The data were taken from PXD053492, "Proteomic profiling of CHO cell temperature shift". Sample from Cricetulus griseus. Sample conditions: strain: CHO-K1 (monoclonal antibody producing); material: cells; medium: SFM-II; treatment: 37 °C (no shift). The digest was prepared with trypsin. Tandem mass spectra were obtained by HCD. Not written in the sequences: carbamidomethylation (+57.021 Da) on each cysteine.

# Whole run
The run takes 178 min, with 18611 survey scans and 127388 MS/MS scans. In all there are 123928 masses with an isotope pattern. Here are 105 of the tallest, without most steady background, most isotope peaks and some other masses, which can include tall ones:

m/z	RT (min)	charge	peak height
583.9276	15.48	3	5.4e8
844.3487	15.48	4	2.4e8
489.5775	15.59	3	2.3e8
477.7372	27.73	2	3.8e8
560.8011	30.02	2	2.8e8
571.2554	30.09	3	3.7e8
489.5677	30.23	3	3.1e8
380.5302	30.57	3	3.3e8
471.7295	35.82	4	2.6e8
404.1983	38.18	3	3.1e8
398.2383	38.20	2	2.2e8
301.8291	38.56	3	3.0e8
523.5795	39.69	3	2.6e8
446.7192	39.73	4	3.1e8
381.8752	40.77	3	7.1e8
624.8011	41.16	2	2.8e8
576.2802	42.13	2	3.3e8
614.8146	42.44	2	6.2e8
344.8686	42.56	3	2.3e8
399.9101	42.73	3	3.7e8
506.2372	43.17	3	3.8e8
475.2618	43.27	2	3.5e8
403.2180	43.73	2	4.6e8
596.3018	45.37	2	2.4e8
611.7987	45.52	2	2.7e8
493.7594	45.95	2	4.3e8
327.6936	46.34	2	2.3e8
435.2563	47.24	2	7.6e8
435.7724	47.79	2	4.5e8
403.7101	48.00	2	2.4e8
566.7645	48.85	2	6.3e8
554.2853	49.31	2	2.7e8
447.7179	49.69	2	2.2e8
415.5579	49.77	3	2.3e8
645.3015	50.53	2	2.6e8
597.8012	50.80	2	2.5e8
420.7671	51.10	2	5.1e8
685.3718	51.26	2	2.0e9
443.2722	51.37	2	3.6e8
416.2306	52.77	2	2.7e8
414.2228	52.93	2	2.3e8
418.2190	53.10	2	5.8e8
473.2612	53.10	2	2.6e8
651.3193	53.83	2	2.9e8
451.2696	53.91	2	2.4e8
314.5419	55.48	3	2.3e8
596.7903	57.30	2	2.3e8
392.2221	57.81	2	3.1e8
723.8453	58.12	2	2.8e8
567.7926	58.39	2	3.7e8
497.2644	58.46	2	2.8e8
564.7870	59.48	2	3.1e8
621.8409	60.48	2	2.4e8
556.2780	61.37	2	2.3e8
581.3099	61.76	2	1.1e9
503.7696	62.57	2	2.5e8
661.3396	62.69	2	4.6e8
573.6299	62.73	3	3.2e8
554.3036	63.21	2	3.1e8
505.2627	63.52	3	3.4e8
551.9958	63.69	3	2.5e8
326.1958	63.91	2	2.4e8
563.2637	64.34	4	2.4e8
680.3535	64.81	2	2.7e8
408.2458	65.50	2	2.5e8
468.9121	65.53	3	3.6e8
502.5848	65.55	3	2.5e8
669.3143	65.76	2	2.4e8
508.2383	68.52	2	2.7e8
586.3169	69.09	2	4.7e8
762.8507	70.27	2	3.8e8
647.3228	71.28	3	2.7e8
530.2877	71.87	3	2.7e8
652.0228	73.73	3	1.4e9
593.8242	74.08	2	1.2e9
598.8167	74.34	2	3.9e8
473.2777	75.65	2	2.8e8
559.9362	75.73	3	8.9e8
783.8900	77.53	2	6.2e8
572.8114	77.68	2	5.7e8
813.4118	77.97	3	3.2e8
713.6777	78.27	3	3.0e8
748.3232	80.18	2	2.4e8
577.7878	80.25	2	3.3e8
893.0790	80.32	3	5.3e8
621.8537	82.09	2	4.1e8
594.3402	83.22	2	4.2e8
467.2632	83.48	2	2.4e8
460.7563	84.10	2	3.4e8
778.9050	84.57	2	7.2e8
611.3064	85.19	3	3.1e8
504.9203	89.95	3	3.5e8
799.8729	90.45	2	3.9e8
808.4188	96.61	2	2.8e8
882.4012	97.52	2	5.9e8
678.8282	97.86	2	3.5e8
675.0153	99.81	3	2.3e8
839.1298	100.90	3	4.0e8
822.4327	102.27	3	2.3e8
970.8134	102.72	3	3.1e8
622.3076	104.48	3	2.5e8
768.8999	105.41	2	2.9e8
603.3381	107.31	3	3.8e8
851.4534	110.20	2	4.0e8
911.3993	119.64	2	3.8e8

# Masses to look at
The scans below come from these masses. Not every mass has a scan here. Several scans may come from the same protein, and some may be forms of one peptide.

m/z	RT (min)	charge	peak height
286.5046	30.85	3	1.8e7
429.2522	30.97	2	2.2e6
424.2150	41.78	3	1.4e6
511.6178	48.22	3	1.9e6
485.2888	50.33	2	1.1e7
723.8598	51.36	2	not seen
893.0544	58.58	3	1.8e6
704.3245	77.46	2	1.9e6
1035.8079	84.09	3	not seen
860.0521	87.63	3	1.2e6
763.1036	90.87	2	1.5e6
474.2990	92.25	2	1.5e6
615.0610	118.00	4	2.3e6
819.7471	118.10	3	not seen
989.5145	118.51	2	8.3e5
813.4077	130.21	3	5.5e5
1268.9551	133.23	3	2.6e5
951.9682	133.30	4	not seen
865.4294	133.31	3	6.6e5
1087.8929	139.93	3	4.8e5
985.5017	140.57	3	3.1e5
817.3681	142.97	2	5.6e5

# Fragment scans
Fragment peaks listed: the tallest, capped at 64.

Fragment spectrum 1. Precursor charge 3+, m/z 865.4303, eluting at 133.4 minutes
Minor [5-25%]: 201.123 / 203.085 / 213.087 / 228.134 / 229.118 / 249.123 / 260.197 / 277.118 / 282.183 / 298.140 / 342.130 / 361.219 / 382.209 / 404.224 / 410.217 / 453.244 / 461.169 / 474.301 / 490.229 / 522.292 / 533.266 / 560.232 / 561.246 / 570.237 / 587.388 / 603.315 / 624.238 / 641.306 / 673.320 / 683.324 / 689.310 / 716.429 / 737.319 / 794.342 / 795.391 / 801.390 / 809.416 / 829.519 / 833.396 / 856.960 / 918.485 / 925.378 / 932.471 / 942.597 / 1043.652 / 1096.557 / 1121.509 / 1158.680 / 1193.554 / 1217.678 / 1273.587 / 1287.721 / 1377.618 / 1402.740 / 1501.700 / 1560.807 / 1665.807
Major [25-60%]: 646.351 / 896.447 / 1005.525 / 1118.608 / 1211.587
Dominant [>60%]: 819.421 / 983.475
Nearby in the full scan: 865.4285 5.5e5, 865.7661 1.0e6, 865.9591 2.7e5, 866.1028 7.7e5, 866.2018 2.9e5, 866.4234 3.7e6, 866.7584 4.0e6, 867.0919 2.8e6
Peak assignments: b2 = 203.085 | y2 = 260.197 | int(PAE) = 298.140 | int(PVAN) = 382.209 | y7++ = 410.217 | int(PVANA) = 453.244 | b4 = 461.169 | y4 = 522.292 | int(PAEFD) = 560.232 | b5 = 624.238 | int(PAEFDL) = 673.320 | b6 = 737.319 | b7 = 794.342 | y7 = 819.421 | y8 = 918.485 | b8 = 925.378 | y9 = 1005.525 | y10 = 1118.608 | b10 = 1121.509 | y11 = 1217.678 | b13 = 1377.618 | y13 = 1402.740
Assignment: MAEEYLGMPVANAVISVPAEFDLK
ID confidence: confident, 99%
Another precursor seems to contribute: FEVNISELPDEIDISSYIEQTR (3+, m/z 866.42): b2 = 277.118 | y3 = 404.224 | b4 = 490.229 | y4 = 533.266 | b5 = 603.315 | y5 = 646.351 | y6 = 809.416 | y7 = 896.447 | b8 = 932.471 | y8 = 983.475 | y9 = 1096.557 | y10 = 1211.587 | b11 = 1273.587 | b13 = 1501.700 | y14 = 1665.807

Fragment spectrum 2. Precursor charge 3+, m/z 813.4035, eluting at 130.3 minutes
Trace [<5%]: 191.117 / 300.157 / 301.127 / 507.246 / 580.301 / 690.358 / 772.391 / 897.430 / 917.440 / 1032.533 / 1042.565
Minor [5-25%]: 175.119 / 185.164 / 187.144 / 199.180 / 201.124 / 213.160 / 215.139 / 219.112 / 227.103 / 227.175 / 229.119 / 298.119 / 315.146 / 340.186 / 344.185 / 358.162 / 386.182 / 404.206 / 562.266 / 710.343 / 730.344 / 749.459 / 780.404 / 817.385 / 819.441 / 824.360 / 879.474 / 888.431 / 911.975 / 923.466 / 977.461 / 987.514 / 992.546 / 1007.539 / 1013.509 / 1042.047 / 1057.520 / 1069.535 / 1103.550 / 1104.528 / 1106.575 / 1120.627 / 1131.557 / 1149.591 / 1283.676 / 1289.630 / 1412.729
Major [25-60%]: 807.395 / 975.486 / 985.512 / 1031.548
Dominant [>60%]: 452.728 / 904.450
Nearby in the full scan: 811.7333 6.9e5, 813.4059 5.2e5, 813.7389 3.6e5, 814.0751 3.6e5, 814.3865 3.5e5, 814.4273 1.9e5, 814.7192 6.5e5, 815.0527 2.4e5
Peak assignments: y1 = 175.119 | a2 = 199.180 | int(PE) = 227.103 | b2 = 227.175 | int(LAD) = 300.157 | int(WQ) = 315.146 | int(PEL) = 340.186 | int(WQA) = 386.182 | y7++ = 404.206 | y8++ = 452.728 | y6 = 710.343 | y7 = 807.395 | int(PELYWQ) = 817.385 | y8 = 904.450 | y9 = 975.486 | y10 = 1103.550 | b10-H2O = 1131.557 | b10 = 1149.591 | y11 = 1289.630
Assignment: LLADSFPELYWQAPPSYLGDR
ID confidence: fairly confident, 90%

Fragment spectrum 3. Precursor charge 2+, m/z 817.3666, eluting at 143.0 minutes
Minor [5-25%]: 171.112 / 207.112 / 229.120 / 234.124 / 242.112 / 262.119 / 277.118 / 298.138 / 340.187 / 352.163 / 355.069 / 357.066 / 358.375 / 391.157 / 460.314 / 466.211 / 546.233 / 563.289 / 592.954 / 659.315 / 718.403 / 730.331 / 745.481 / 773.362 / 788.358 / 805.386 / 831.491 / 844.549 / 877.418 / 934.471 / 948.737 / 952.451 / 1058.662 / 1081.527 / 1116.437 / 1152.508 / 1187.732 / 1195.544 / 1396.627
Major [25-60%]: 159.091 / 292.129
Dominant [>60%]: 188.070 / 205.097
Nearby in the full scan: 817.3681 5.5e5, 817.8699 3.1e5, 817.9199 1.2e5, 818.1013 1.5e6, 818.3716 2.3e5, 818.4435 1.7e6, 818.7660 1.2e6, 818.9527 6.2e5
Peak assignments: imm(W) = 159.091 | b2 = 205.097 | y2 = 292.129 | int(PLE) = 340.187 | b3 = 352.163 | int(FEN) = 391.157 | b4 = 466.211 | b5-NH3 = 546.233 | b6-NH3 = 659.315 | b7-NH3 = 788.358 | b7 = 805.386 | b8 = 952.451 | b10 = 1195.544
Assignment: FGFNPLEFENFSW
ID confidence: confident, 99%

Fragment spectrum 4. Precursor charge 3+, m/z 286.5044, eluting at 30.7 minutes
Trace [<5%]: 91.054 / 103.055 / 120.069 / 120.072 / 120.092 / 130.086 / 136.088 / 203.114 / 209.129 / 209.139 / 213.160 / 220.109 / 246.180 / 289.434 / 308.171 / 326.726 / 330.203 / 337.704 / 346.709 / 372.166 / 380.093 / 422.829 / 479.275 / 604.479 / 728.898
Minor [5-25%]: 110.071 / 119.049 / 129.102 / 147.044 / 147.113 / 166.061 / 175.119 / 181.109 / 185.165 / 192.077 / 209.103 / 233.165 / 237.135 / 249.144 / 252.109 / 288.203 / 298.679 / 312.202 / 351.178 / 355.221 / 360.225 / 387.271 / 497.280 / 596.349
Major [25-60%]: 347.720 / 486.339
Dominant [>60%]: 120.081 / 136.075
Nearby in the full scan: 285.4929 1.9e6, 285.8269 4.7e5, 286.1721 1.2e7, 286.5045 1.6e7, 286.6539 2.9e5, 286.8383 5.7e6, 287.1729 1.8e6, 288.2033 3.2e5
Peak assignments: imm(H) = 110.071 | imm(Y) = 136.075 | y1 = 175.119 | y2 = 288.203 | int(AHV) = 308.171 | y5++ = 312.202 | y6++ = 347.720 | b3 = 372.166 | y3 = 387.271 | y4 = 486.339
Assignment: YAHVVLR
ID confidence: confident, 99%

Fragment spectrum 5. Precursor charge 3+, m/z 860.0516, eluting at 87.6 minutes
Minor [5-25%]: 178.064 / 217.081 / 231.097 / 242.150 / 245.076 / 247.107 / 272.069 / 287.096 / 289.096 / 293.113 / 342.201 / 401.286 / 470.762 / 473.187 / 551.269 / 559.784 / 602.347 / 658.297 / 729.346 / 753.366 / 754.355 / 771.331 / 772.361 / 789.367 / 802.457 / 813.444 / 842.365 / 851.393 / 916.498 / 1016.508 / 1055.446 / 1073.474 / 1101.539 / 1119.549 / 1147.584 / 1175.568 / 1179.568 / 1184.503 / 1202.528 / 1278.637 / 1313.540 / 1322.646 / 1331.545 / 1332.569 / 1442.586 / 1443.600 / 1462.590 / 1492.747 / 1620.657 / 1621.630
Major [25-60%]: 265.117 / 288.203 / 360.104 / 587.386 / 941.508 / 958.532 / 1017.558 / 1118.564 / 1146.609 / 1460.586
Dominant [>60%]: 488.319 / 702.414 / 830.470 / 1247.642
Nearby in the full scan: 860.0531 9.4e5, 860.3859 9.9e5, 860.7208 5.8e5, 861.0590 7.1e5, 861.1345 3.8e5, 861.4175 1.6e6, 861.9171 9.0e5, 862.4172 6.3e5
Peak assignments: int(DE-CO) = 217.081 | int(LQ) = 242.150 | int(DE) = 245.076 | a2 = 265.117 | y2 = 288.203 | int(CQ) = 289.096 | b2 = 293.113 | y3 = 401.286 | y8-H2O++ = 470.762 | y4 = 488.319 | y9-NH3++ = 551.269 | y9++ = 559.784 | y5 = 587.386 | y6 = 702.414 | b6-H2O = 754.355 | b6 = 772.361 | y7-NH3 = 813.444 | y7 = 830.470 | y8-NH3 = 941.508 | y8 = 958.532 | b8-H2O = 1055.446 | b8 = 1073.474 | y9-NH3 = 1101.539 | y9 = 1118.564 | b9-H2O = 1184.503 | b10-H2O = 1313.540 | b10 = 1331.545 | b11-H2O = 1442.586 | b11-H2O isotope = 1443.600 | b11 = 1460.586
Assignment: EYLQTHWDEEECQQDVSLLR
ID confidence: confident, 99%

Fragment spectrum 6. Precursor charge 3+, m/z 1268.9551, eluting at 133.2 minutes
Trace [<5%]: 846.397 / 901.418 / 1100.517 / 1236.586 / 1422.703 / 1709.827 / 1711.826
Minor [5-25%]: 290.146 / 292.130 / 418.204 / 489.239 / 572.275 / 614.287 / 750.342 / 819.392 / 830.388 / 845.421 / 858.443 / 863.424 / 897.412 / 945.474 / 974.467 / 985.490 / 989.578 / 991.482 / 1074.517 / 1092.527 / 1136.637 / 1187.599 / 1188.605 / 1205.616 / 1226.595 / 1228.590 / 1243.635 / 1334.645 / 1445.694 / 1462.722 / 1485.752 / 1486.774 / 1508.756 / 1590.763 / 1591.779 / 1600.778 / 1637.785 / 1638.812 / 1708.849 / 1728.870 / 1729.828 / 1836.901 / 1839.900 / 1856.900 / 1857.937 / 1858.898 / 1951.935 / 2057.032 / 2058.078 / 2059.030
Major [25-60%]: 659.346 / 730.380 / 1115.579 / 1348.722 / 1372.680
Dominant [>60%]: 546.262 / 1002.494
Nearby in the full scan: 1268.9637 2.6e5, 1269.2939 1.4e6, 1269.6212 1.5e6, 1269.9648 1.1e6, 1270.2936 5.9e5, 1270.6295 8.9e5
Peak assignments: y2 = 290.146 | b2 = 292.130 | y3 = 418.204 | y4 = 489.239 | y5 = 546.262 | y6 = 659.346 | y7 = 730.380 | b6 = 750.342 | b7-H2O = 845.421 | b7-NH3 = 846.397 | y8 = 858.443 | b7 = 863.424 | y9 = 945.474 | b8-NH3 = 974.467 | y18++ = 985.490 | b8 = 991.482 | y10 = 1002.494 | b9-H2O = 1074.517 | b9 = 1092.527 | y11 = 1115.579 | b10-H2O = 1187.599 | b10-NH3 = 1188.605 | b10 = 1205.616 | y12-NH3 = 1226.595 | y12 = 1243.635 | b11 = 1334.645 | y13 = 1372.680 | b12-NH3 = 1445.694 | b12 = 1462.722 | y14 = 1485.752 | b13 = 1590.763 | b13 isotope = 1591.779 | y15 = 1600.778 | y16-NH3 = 1711.826 | y16 = 1728.870 | y17-NH3 = 1839.900 | y17 = 1856.900 | y19 = 2057.032 | b18-H2O = 2059.030
Assignment: YQTTQQLQTLEQQSASLQQDIEQLGSQAIGAQDR
ID confidence: confident, 99%
Another precursor seems to contribute: SLADSLDQAECPDFPYLNTLLR (2+, m/z 1269.60): b8 = 830.388 | y8 = 989.578 | y9 = 1136.637 | y11 = 1348.722 | y12 = 1508.756 | y13 = 1637.785 | y15 = 1836.901

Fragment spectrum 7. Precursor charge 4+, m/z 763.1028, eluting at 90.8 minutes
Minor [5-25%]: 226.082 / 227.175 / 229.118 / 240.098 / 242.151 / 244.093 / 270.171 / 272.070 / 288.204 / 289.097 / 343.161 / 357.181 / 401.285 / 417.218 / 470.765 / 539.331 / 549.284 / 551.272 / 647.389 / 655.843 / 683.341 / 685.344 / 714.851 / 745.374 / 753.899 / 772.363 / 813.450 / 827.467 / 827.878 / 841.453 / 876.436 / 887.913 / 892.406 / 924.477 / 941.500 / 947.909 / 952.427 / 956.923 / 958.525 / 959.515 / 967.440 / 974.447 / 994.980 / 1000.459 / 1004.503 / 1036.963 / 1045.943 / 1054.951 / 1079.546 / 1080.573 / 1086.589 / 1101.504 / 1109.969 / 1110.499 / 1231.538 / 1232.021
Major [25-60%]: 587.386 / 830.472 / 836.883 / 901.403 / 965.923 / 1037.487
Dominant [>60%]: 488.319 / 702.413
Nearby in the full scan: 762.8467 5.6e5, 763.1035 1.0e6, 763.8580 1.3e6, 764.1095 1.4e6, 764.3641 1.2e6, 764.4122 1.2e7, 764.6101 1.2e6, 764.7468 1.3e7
Peak assignments: b2-H2O = 226.082 | int(LL) = 227.175 | int(LQ) = 242.151 | b2 = 244.093 | y2 = 288.204 | int(CQ) = 289.097 | b3 = 343.161 | y3 = 401.285 | y8-H2O++ = 470.765 | y4 = 488.319 | y9-NH3++ = 551.272 | y5 = 587.386 | y6 = 702.413 | b11++ = 714.851 | b12++ = 772.363 | y7-NH3 = 813.450 | b13-H2O++ = 827.878 | y7 = 830.472 | b13++ = 836.883 | b7 = 876.436 | b14-H2O++ = 892.406 | b14++ = 901.403 | y8-NH3 = 941.500 | b15-H2O++ = 956.923 | y8 = 958.525 | b15++ = 965.923 | b8 = 1004.503 | b16++ = 1045.943 | b17++ = 1109.969
Assignment: ENVKEYLQTHWDEEECQQDVSLLR as its M+1 isotope
ID confidence: confident, 98%

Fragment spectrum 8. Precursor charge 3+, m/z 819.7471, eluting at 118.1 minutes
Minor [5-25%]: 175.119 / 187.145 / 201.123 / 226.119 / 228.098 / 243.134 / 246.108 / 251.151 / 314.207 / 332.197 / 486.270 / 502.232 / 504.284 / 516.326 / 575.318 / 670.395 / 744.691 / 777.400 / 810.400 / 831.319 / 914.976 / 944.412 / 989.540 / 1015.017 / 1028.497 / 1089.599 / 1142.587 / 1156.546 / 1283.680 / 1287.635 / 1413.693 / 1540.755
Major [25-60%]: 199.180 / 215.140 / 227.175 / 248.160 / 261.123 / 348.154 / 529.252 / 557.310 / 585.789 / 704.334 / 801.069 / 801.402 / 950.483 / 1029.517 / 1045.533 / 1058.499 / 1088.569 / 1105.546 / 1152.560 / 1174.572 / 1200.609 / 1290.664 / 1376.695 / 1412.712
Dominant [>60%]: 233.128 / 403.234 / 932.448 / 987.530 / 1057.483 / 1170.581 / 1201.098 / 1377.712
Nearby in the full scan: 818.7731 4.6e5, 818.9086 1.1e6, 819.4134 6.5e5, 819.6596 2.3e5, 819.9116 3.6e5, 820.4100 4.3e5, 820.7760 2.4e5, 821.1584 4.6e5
Peak assignments: a2 = 199.180 | b2 = 227.175 | y2 = 248.160 | b10++ = 529.252 | b11++ = 585.789 | y6 = 704.334 | y8 = 932.448 | y9-NH3 = 1028.497 | y9 = 1045.533 | b10 = 1057.483 | b20++ = 1105.546 | a11 = 1142.587 | b11-H2O = 1152.560 | y10-H2O = 1156.546 | b11 = 1170.581 | y10 = 1174.572 | b12 = 1283.680 | b13 = 1412.712
Assignment: LLFGHSTEGDILELIDGHFDTK
ID confidence: fairly confident, 90%

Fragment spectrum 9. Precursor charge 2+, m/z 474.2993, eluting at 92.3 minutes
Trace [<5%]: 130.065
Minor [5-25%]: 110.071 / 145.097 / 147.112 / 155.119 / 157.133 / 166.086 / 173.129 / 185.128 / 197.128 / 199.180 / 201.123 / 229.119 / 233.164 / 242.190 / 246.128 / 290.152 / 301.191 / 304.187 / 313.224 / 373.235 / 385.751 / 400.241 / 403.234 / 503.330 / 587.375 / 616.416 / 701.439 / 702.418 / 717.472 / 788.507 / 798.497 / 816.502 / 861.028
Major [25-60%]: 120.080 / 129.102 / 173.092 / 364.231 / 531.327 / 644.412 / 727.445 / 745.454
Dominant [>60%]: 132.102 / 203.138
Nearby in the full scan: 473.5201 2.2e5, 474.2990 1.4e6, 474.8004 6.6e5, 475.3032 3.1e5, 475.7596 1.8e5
Peak assignments: imm(F) = 120.080 | y1 = 132.102 | int(TA-CO) = 145.097 | int(TA) = 173.092 | y2-H2O = 185.128 | y2 = 203.138 | b2 = 242.190 | int(AFA) = 290.152 | y3 = 304.187 | b3 = 313.224 | b7-H2O++ = 364.231 | b7++ = 373.235 | b8-NH3++ = 400.241 | int(IAFA) = 403.234 | b5 = 531.327 | a6 = 616.416 | b6 = 644.412 | b7-H2O = 727.445 | b7 = 745.454 | a8 = 788.507 | b8-H2O = 798.497 | b8 = 816.502
Assignment: KIAFAITAI
ID confidence: confident, 99%

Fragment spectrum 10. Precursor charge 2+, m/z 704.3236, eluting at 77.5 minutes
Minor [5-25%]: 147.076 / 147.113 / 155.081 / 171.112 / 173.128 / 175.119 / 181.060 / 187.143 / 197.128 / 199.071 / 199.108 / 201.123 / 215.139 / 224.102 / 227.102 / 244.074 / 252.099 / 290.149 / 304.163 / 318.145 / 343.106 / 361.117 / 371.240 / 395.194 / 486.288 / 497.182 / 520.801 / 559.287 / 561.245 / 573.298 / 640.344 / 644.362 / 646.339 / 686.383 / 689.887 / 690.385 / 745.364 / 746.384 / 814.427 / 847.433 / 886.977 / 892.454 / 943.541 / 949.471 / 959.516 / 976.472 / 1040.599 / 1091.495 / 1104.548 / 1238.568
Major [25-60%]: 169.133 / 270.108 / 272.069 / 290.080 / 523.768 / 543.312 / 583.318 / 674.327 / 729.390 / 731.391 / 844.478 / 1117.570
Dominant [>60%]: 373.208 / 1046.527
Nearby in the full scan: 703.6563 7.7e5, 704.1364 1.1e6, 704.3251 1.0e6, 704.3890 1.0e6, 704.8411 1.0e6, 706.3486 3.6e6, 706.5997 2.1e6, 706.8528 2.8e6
Peak assignments: y1 = 147.113 | int(PG) = 155.081 | int(GL) = 171.112 | int(PE-CO) = 199.108 | int(PE) = 227.102 | b2-H2O = 272.069 | b2 = 290.080 | int(PGY) = 318.145 | b3-H2O = 343.106 | b3 = 361.117 | y3 = 373.208 | y4 = 486.288 | b5-H2O = 497.182 | y9++ = 523.768 | y5 = 543.312 | y10++ = 559.287 | int(PGYWG) = 561.245 | int(PGYWGL) = 674.327 | y6 = 729.390 | y7 = 892.454 | y8 = 949.471 | y9 = 1046.527 | y10 = 1117.570
Assignment: ECAPGYWGLPEK as its M+1 isotope
ID confidence: confident, 99%

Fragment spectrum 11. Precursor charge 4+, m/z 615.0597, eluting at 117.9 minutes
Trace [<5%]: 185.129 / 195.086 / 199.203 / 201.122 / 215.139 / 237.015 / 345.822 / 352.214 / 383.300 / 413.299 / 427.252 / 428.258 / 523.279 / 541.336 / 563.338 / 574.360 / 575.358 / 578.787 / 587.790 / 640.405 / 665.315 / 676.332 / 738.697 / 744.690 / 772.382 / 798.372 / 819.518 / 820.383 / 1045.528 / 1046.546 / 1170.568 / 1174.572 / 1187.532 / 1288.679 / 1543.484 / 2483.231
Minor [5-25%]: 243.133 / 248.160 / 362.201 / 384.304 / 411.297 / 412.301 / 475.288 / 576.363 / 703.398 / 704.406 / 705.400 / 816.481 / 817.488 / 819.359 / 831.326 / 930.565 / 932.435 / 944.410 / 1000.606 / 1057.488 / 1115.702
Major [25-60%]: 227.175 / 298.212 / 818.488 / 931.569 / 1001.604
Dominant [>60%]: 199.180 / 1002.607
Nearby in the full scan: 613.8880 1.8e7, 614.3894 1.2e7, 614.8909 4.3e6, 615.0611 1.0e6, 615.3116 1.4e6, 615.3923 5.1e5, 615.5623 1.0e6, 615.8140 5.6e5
Same neutral mass as scan 8, in a different charge state and at about the same time. The peaks in common include scan 8's b2, b10, b11, y2, y8, y9 and y10.
Peak assignments: a2 = 199.180 | b2 = 227.175 | y2 = 248.160 | y10-H2O++ = 578.787 | y10++ = 587.790 | y18+++ = 676.332 | y7 = 819.359 | y8 = 932.435 | y9 = 1045.528 | b10 = 1057.488 | b11 = 1170.568 | y10 = 1174.572
Assignment: LLFGHSTEGDILELIDGHFDTK
ID confidence: fairly confident, 90%
Another precursor seems to contribute: LIALLEVLSQK (2+, m/z 613.89): b3 = 298.212 | y3 = 362.201 | b4 = 411.297 | y4 = 475.288 | y6 = 703.398 | y7 = 816.481 | y9 = 1000.606

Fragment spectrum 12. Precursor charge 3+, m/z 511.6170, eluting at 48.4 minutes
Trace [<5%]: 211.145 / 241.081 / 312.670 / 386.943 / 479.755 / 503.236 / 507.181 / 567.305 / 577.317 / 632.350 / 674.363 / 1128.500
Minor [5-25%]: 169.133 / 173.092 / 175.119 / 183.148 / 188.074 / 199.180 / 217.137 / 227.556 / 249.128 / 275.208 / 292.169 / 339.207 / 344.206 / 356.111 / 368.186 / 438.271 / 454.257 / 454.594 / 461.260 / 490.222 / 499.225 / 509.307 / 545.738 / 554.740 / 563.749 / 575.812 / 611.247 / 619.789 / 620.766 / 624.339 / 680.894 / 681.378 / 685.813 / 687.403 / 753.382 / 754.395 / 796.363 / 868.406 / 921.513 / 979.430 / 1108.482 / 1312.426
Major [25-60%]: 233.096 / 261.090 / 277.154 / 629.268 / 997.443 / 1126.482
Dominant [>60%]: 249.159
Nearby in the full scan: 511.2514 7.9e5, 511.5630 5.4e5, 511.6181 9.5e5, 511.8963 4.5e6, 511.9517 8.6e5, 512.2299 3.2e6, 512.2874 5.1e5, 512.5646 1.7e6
Peak assignments: b2 = 173.092 | y7++ = 344.206 | y13+++ = 454.257 | y13+++ isotope = 454.594 | y9++ = 461.260 | y11-NH3++ = 567.305 | y11++ = 575.812 | y12++ = 632.350 | y7 = 687.403 | y9 = 921.513
Assignment: ATPLQTPHPLTAASK
ID confidence: fairly confident, 90%
Another precursor seems to contribute: YLMEEDEDAYKK (3+, m/z 511.90): y2 = 275.208 | b2 = 277.154 | y3 = 438.271 | y4 = 509.307 | y6 = 753.382 | y7 = 868.406 | y8 = 997.443 | y9 = 1126.482

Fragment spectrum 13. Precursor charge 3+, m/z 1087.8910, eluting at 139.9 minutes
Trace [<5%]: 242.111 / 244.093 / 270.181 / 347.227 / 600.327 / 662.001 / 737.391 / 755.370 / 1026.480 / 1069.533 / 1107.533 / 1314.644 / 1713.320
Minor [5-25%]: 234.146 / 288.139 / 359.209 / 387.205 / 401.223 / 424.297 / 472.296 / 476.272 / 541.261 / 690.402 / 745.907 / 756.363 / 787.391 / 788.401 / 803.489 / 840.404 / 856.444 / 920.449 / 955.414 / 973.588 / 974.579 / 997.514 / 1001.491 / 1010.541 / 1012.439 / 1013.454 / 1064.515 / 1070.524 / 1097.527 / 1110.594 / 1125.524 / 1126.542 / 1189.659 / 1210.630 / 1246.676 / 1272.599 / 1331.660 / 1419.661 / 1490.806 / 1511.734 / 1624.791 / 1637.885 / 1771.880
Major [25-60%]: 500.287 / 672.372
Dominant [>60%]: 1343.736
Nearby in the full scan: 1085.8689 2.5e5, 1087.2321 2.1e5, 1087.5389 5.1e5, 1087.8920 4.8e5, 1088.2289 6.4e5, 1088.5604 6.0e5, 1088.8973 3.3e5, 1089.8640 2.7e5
Peak assignments: y2 = 234.146 | int(SGP) = 242.111 | int(GVI) = 270.181 | b3 = 288.139 | y3 = 347.227 | a4 = 359.209 | b4 = 387.205 | a5 = 472.296 | y4 = 476.272 | b5 = 500.287 | int(PGSEGI) = 541.261 | y13++ = 672.372 | y6 = 690.402 | y14-NH3++ = 737.391 | y14++ = 745.907 | y7 = 803.489 | b8 = 856.444 | y9 = 973.588 | b11 = 1097.527 | y11 = 1189.659 | b12 = 1210.630 | y12 = 1246.676 | y13 = 1343.736 | y14 = 1490.806 | b15 = 1511.734 | b16 = 1624.791 | y15 = 1637.885 | b17 = 1771.880
Assignment: MVGVIPCVSGPLEDGLFFPGSEGIITLELSK
ID confidence: confident, 99%

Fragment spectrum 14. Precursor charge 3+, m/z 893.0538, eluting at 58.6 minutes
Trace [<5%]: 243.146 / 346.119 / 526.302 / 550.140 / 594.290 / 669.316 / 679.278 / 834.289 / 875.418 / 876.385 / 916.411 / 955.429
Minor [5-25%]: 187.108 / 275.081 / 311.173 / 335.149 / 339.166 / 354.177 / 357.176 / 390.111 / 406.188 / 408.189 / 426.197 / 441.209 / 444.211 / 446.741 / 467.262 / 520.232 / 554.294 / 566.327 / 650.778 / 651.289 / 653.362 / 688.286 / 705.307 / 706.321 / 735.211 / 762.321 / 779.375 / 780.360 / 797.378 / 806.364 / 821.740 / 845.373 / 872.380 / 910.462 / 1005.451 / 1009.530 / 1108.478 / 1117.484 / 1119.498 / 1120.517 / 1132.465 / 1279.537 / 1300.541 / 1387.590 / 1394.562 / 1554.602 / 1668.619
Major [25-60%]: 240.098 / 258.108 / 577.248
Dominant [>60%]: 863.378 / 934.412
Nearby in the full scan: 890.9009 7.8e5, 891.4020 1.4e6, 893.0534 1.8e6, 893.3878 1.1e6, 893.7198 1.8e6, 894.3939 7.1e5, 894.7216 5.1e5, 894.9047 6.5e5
Peak assignments: int(VS) = 187.108 | b2-H2O = 240.098 | b2 = 258.108 | int(NC) = 275.081 | y2 = 335.149 | b3-H2O = 339.166 | int(CNA) = 346.119 | int(PAGQ) = 354.177 | b3 = 357.176 | int(NCD) = 390.111 | y3 = 406.188 | b4-H2O = 426.197 | b4 = 444.211 | int(PAGQI) = 467.262 | y4 = 520.232 | int(NCDC) = 550.140 | int(PAGQIV) = 566.327 | y5 = 577.248 | b6-H2O = 594.290 | b7 = 669.316 | y6-NH3 = 688.286 | y6 = 705.307 | b8-H2O = 779.375 | b8-NH3 = 780.360 | b8 = 797.378 | y7 = 806.364 | y8-H2O = 845.373 | y8 = 863.378 | b9 = 910.462 | y9-H2O = 916.411 | y9 = 934.412 | y10 = 1005.451 | b10 = 1009.530 | y21-H2O++ = 1108.478 | y21++ = 1117.484 | y11 = 1119.498 | y12 = 1279.537 | y13 = 1394.562 | y14 = 1554.602 | y15 = 1668.619
Assignment: EQVSPAGQIVNCDCNAAGTQGNACR
ID confidence: confident, 99%

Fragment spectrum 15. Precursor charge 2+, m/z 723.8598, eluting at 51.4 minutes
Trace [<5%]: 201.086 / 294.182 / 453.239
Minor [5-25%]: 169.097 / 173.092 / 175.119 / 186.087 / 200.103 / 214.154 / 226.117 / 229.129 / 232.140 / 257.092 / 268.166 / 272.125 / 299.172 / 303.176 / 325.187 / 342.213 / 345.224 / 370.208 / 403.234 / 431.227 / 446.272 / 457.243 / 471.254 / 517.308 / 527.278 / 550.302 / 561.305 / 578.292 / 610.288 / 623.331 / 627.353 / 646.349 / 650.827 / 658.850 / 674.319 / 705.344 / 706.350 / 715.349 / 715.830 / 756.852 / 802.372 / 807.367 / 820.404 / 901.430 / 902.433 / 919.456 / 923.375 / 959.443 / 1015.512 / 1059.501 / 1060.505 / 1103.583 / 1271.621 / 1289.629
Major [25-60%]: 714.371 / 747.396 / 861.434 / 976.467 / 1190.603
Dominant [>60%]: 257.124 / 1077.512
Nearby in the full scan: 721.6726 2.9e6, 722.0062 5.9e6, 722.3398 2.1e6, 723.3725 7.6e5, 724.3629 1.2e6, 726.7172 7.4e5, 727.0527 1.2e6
Peak assignments: int(AT) = 173.092 | y1 = 175.119 | int(GQ) = 186.087 | int(EA) = 201.086 | a3 = 229.129 | y2 = 232.140 | b3 = 257.124 | int(GQL) = 299.172 | a4 = 342.213 | y3 = 345.224 | b4 = 370.208 | y8++ = 431.227 | y4 = 446.272 | b5-H2O = 453.239 | b5 = 471.254 | y5 = 517.308 | y6 = 646.349 | y12-H2O++ = 650.827 | p-NH3++ = 715.349 | y7 = 747.396 | y8 = 861.434 | y9-NH3 = 959.443 | y9 = 976.467 | y10-H2O = 1059.501 | y10-H2O isotope = 1060.505 | y10 = 1077.512 | y11 = 1190.603
Assignment: AGQLTDNTEATLGR
ID confidence: confident, 99%

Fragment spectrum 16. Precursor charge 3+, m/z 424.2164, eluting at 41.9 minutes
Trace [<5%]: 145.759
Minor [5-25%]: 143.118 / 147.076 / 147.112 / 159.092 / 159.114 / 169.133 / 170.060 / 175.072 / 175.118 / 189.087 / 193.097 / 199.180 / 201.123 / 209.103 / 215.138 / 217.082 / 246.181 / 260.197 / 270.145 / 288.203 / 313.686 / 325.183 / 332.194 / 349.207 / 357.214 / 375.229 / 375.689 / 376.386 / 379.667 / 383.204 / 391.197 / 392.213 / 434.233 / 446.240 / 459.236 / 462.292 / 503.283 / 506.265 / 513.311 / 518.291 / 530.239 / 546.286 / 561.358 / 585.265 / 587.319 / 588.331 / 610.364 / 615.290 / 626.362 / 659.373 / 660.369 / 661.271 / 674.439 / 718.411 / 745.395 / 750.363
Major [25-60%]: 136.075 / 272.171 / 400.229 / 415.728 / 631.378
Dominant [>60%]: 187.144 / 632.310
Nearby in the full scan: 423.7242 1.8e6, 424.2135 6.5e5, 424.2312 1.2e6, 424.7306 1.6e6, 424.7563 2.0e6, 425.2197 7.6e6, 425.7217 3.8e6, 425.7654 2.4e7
Peak assignments: imm(Y) = 136.075 | y1 = 175.118 | a2 = 193.097 | y2 = 272.171 | b7++ = 379.667 | y3-NH3 = 383.204 | y3 = 400.229 | y4 = 513.311 | y5 = 610.364 | b6 = 661.271
Assignment: GYAHMTPIQPR
ID confidence: confident, 99%
Another precursor seems to contribute: SSLVITTK (2+, m/z 424.76): y1 = 147.112 | b2 = 175.072 | y3 = 349.207 | y4 = 462.292 | y5 = 561.358 | y6 = 674.439

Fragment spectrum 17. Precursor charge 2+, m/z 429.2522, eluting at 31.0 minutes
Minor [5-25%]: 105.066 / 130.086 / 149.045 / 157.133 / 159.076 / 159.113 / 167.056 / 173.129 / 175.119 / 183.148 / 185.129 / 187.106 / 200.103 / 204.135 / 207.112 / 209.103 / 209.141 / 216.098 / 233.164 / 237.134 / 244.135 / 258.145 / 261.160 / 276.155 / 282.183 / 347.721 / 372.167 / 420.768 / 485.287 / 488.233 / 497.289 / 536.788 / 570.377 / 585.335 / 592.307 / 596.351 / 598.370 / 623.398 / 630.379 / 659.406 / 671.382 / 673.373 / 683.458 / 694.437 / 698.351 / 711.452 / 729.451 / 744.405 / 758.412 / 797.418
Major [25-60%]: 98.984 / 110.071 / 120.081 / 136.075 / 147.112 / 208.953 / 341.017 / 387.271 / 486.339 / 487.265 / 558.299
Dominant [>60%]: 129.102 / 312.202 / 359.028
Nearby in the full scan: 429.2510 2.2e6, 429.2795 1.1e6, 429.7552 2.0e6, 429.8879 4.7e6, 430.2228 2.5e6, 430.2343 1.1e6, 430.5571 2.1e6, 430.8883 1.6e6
The same neutral mass as scan 4, in a different charge state and at about the same time. Recurring here: scan 4's b3, y1, y3, y4, y5++ and y6++.
Peak assignments: imm(H) = 110.071 | imm(Y) = 136.075 | y1 = 175.119 | a2 = 207.112 | y5++ = 312.202 | y6++ = 347.721 | b3 = 372.167 | y3 = 387.271 | y4 = 486.339 | y5 = 623.398 | y6 = 694.437
Assignment: YAHVVLR
ID confidence: fairly confident, 95%

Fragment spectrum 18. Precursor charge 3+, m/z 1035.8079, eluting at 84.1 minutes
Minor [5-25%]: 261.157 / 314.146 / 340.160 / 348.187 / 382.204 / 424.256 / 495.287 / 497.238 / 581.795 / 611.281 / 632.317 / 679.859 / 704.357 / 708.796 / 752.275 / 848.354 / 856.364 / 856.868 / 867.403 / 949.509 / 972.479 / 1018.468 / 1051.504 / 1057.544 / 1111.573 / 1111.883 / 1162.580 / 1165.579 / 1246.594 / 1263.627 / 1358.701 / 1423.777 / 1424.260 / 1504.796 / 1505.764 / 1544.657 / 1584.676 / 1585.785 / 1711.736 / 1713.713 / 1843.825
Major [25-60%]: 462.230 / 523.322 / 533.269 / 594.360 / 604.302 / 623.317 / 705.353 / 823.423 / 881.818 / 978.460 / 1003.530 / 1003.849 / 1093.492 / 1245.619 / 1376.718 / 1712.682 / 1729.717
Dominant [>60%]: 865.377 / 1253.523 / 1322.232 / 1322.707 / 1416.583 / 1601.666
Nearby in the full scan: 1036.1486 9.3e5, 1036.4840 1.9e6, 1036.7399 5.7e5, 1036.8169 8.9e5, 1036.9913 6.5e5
Peak assignments: y2 = 261.157 | int(QGQ) = 314.146 | int(PNQ) = 340.160 | y3 = 348.187 | b5 = 424.256 | y4 = 462.230 | int(PVAGGD) = 497.238 | b6 = 523.322 | y5 = 533.269 | b7 = 594.360 | y6 = 604.302 | y7 = 705.353 | y12++ = 708.796 | b10 = 823.423 | y8-NH3 = 848.354 | y15-H2O++ = 856.364 | y15-H2O++ isotope = 856.868 | y8 = 865.377 | y9 = 978.460 | y10 = 1093.492 | b13 = 1162.580 | b14-H2O = 1245.619 | b14-NH3 = 1246.594 | y11 = 1253.523 | b14 = 1263.627 | b15-H2O = 1358.701 | b15 = 1376.718 | y12 = 1416.583 | b16 = 1504.796 | y13 = 1544.657 | y14 = 1601.666 | y15-H2O = 1711.736 | y15-NH3 = 1712.682 | y15 = 1729.717
Assignment: LVGGPVAGGDPNQTIQGQYCDICTAANSNK
ID confidence: fairly confident, 90%

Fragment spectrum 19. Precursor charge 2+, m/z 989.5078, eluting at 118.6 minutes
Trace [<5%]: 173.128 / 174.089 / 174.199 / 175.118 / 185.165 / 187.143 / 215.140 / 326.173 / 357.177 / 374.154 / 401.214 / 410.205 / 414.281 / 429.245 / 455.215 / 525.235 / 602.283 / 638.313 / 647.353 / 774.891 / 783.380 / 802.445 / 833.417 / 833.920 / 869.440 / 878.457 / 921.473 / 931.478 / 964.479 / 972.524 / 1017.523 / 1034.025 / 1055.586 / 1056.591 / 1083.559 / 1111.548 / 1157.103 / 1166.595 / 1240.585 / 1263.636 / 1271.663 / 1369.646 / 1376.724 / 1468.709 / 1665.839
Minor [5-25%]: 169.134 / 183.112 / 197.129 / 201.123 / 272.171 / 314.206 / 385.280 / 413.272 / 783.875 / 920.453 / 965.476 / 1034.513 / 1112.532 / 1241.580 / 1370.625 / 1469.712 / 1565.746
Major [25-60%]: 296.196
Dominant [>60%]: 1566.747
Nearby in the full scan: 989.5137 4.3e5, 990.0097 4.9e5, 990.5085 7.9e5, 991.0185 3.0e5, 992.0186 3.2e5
Peak assignments: a2 = 173.128 | y1 = 175.118 | b2-H2O = 183.112 | b2 = 201.123 | y2 = 272.171 | b3-H2O = 296.196 | b3 = 314.206 | int(PVE) = 326.173 | a4 = 385.280 | y3 = 401.214 | b4 = 413.272 | int(PVEE) = 455.215 | int(PVEEF) = 602.283 | y5 = 647.353 | y13++ = 783.380 | y16-NH3++ = 931.478 | y8 = 964.479 | y8 isotope = 965.476 | b10-H2O = 1083.559 | y9 = 1111.548 | y10 = 1240.585 | y11 = 1369.646 | y12 = 1468.709 | y13 = 1565.746
Assignment: VTLVPVEEFSTEFVEPR
ID confidence: confident, 99%

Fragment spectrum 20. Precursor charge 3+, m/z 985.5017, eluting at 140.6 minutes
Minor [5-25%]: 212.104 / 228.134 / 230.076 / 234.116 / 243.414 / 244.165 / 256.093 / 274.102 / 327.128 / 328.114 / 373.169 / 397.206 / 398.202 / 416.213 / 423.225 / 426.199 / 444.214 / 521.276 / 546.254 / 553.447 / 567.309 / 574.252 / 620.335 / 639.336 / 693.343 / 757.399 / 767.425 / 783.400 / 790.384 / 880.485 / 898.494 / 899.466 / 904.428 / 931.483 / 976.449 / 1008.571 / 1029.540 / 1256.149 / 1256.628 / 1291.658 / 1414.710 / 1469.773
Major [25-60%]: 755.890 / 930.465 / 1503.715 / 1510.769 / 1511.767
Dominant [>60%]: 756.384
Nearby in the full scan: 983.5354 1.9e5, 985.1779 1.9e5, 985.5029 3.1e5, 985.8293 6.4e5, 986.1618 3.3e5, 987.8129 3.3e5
Peak assignments: y2 = 244.165 | b3-H2O = 256.093 | b3 = 274.102 | int(PDD) = 328.114 | b4 = 373.169 | int(PGLE) = 397.206 | a5 = 416.213 | b5-H2O = 426.199 | b5 = 444.214 | y5 = 521.276 | int(PGLEGL) = 567.309 | int(PDDFV) = 574.252 | y6 = 620.335 | y7 = 783.400 | y8 = 930.465 | y9 = 1029.540 | y23++ = 1256.149 | y11 = 1291.658 | y13 = 1503.715
Assignment: GDTVAPGLEGLLSLQPDDFVFYVGGYPK
ID confidence: fairly confident, 90%

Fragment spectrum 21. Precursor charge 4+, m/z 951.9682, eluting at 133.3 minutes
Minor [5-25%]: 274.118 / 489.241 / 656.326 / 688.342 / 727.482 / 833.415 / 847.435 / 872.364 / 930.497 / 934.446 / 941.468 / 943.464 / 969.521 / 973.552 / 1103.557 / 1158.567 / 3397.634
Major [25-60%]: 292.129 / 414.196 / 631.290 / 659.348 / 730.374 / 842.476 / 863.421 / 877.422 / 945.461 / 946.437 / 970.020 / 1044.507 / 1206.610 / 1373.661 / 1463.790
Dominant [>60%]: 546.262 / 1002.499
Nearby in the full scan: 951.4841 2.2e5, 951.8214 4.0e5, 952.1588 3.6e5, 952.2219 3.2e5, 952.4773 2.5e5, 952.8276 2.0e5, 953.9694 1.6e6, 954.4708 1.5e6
Same neutral mass as scan 6, in a different charge state and at about the same time. The peaks in common include scan 6's b2, b7, y4, y5, y6, y7, y9 and y10.
Peak assignments: b2-H2O = 274.118 | b2 = 292.129 | y4 = 489.241 | y5 = 546.262 | y6 = 659.348 | y7 = 730.374 | b7 = 863.421 | y9 = 945.461 | y10 = 1002.499
Assignment: YQTTQQLQTLEQQSASLQQDIEQLGSQAIGAQDR
ID confidence: tentative, 60%

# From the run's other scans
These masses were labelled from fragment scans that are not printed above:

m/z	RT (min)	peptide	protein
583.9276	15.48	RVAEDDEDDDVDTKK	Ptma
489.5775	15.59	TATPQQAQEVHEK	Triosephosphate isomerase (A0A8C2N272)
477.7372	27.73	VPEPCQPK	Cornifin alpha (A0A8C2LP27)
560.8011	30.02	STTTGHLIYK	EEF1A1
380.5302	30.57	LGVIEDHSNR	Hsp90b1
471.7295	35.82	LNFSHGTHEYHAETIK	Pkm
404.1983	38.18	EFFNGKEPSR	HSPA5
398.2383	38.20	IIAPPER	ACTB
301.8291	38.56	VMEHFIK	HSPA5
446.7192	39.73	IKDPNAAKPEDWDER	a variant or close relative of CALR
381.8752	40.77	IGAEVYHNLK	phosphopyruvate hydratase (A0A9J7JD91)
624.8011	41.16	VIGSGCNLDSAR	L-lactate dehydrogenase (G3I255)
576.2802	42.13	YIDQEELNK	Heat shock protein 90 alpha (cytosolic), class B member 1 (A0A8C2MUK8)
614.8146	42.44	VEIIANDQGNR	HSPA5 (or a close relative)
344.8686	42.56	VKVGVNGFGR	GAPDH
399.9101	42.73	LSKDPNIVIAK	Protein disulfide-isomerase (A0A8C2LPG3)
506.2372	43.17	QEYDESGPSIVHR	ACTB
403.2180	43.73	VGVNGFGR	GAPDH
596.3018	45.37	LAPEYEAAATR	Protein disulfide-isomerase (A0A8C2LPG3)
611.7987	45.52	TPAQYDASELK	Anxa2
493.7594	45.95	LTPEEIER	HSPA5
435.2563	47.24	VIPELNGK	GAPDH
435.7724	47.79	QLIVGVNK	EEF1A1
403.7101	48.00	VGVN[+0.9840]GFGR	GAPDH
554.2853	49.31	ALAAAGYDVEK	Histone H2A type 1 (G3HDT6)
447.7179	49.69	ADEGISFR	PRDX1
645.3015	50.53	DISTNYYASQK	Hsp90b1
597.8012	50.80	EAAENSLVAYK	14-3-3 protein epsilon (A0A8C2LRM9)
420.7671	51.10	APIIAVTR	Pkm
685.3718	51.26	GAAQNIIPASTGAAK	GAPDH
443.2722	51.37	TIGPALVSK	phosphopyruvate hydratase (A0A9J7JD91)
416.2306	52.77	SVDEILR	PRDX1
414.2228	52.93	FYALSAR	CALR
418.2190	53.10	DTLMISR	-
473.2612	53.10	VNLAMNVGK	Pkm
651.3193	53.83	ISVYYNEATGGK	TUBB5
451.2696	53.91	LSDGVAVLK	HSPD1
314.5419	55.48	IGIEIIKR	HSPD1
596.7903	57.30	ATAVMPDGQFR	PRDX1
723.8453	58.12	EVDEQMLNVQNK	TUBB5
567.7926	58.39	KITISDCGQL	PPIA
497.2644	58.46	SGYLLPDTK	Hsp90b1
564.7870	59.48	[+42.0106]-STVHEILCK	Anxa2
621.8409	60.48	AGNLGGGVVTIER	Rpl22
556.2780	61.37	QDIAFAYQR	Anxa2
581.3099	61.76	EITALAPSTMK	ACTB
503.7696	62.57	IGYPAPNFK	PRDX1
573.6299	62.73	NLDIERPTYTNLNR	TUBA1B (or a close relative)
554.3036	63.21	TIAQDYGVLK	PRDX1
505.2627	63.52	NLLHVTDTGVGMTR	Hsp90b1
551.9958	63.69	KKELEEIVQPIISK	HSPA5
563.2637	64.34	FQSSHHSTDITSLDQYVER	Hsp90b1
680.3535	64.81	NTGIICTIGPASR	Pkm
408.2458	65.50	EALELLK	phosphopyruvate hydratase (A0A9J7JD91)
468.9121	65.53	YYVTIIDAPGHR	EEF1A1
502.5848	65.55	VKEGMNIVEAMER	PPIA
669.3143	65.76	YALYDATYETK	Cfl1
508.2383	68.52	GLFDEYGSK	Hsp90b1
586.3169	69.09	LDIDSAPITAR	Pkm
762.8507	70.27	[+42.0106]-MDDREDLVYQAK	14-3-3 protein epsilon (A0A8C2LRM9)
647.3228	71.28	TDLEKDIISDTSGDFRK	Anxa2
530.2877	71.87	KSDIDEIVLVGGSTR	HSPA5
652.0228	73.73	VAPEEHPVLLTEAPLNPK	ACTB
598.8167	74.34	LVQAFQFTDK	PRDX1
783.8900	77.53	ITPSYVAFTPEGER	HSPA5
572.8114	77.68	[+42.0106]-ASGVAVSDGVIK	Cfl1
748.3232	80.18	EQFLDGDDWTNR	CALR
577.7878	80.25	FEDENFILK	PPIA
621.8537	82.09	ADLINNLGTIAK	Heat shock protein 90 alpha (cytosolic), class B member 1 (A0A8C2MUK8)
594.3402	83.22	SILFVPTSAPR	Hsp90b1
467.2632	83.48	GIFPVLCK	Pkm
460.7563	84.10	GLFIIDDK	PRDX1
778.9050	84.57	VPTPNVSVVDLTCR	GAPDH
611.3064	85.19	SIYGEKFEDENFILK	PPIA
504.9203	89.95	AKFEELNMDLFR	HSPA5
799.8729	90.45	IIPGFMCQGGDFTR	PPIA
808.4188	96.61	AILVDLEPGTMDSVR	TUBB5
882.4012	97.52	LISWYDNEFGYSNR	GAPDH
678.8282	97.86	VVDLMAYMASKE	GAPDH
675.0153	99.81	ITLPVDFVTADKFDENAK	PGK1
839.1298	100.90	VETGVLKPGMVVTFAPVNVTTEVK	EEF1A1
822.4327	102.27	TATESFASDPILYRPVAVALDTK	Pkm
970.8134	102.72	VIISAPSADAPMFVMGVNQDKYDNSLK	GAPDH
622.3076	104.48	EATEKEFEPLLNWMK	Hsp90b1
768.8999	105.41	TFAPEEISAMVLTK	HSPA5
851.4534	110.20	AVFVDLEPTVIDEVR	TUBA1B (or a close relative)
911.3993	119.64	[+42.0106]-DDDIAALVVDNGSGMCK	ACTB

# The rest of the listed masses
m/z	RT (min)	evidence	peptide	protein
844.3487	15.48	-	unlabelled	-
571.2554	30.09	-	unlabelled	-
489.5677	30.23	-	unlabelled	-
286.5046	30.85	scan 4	YAHVVLR	Rps18
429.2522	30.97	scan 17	YAHVVLR	Rps18
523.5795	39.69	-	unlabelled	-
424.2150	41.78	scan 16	GYAHMTPIQPR	Lama5
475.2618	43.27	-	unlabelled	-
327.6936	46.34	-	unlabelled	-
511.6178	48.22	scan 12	ATPLQTPHPLTAASK	Lama5
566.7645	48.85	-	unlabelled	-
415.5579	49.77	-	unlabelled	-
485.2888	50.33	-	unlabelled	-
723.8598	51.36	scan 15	AGQLTDNTEATLGR	Lama5
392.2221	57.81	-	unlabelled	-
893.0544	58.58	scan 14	EQVSPAGQIVNCDCNAAGTQGNACR	Lama5
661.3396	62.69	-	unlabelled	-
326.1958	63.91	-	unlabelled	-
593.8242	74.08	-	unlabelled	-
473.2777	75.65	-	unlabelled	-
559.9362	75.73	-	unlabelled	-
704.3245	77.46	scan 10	ECAPGYWGLPEK as its M+1 isotope	Lama5
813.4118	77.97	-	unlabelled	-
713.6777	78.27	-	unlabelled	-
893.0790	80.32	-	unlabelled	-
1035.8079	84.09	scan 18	LVGGPVAGGDPNQTIQGQYCDICTAANSNK	Lama5
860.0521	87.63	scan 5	EYLQTHWDEEECQQDVSLLR	Enoph1
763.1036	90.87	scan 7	ENVKEYLQTHWDEEECQQDVSLLR as its M+1 isotope	Enoph1
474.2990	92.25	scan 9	KIAFAITAI	Rps18
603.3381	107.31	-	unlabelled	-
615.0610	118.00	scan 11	LLFGHSTEGDILELIDGHFDTK	Enoph1
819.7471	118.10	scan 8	LLFGHSTEGDILELIDGHFDTK	Enoph1
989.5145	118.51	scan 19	VTLVPVEEFSTEFVEPR	Lama5
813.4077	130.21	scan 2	LLADSFPELYWQAPPSYLGDR	Lama5
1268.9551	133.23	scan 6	YQTTQQLQTLEQQSASLQQDIEQLGSQAIGAQDR	Lama5
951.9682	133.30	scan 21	YQTTQQLQTLEQQSASLQQDIEQLGSQAIGAQDR (uncertain)	Lama5, if the peptide is right
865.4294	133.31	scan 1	MAEEYLGMPVANAVISVPAEFDLK	Hspa13
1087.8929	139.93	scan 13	MVGVIPCVSGPLEDGLFFPGSEGIITLELSK	Lama5
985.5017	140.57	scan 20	GDTVAPGLEGLLSLQPDDFVFYVGGYPK	Lama5
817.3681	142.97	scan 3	FGFNPLEFENFSW	Lama5

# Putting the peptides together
- Scans 2, 3, 6, 10, 12, 13, 14, 15, 16, 18, 19 and 20: 12 peptides of Laminin subunit alpha-5 (Lama5, G3HGW6). These scans cover residues 91-120, 488-512, 896-908, 910-920, 1192-1208, 1685-1705, 2103-2114, 2229-2276, 2860-2887, 3015-3029 and 3505-3535 of its 3735 residues. Scan 21 may belong here too.
- Scans 4, 9 and 17: 2 peptides of Small ribosomal subunit protein uS13 (Rps18, A0A3L7IKU4). These scans cover residues 25-33 and 40-46 of its 152 residues.
- Scans 5, 7, 8 and 11: 3 peptides of Enolase-phosphatase E1 (Enoph1, A0A9J7KBK7). These scans cover residues 41-64 and 166-187 of its 264 residues.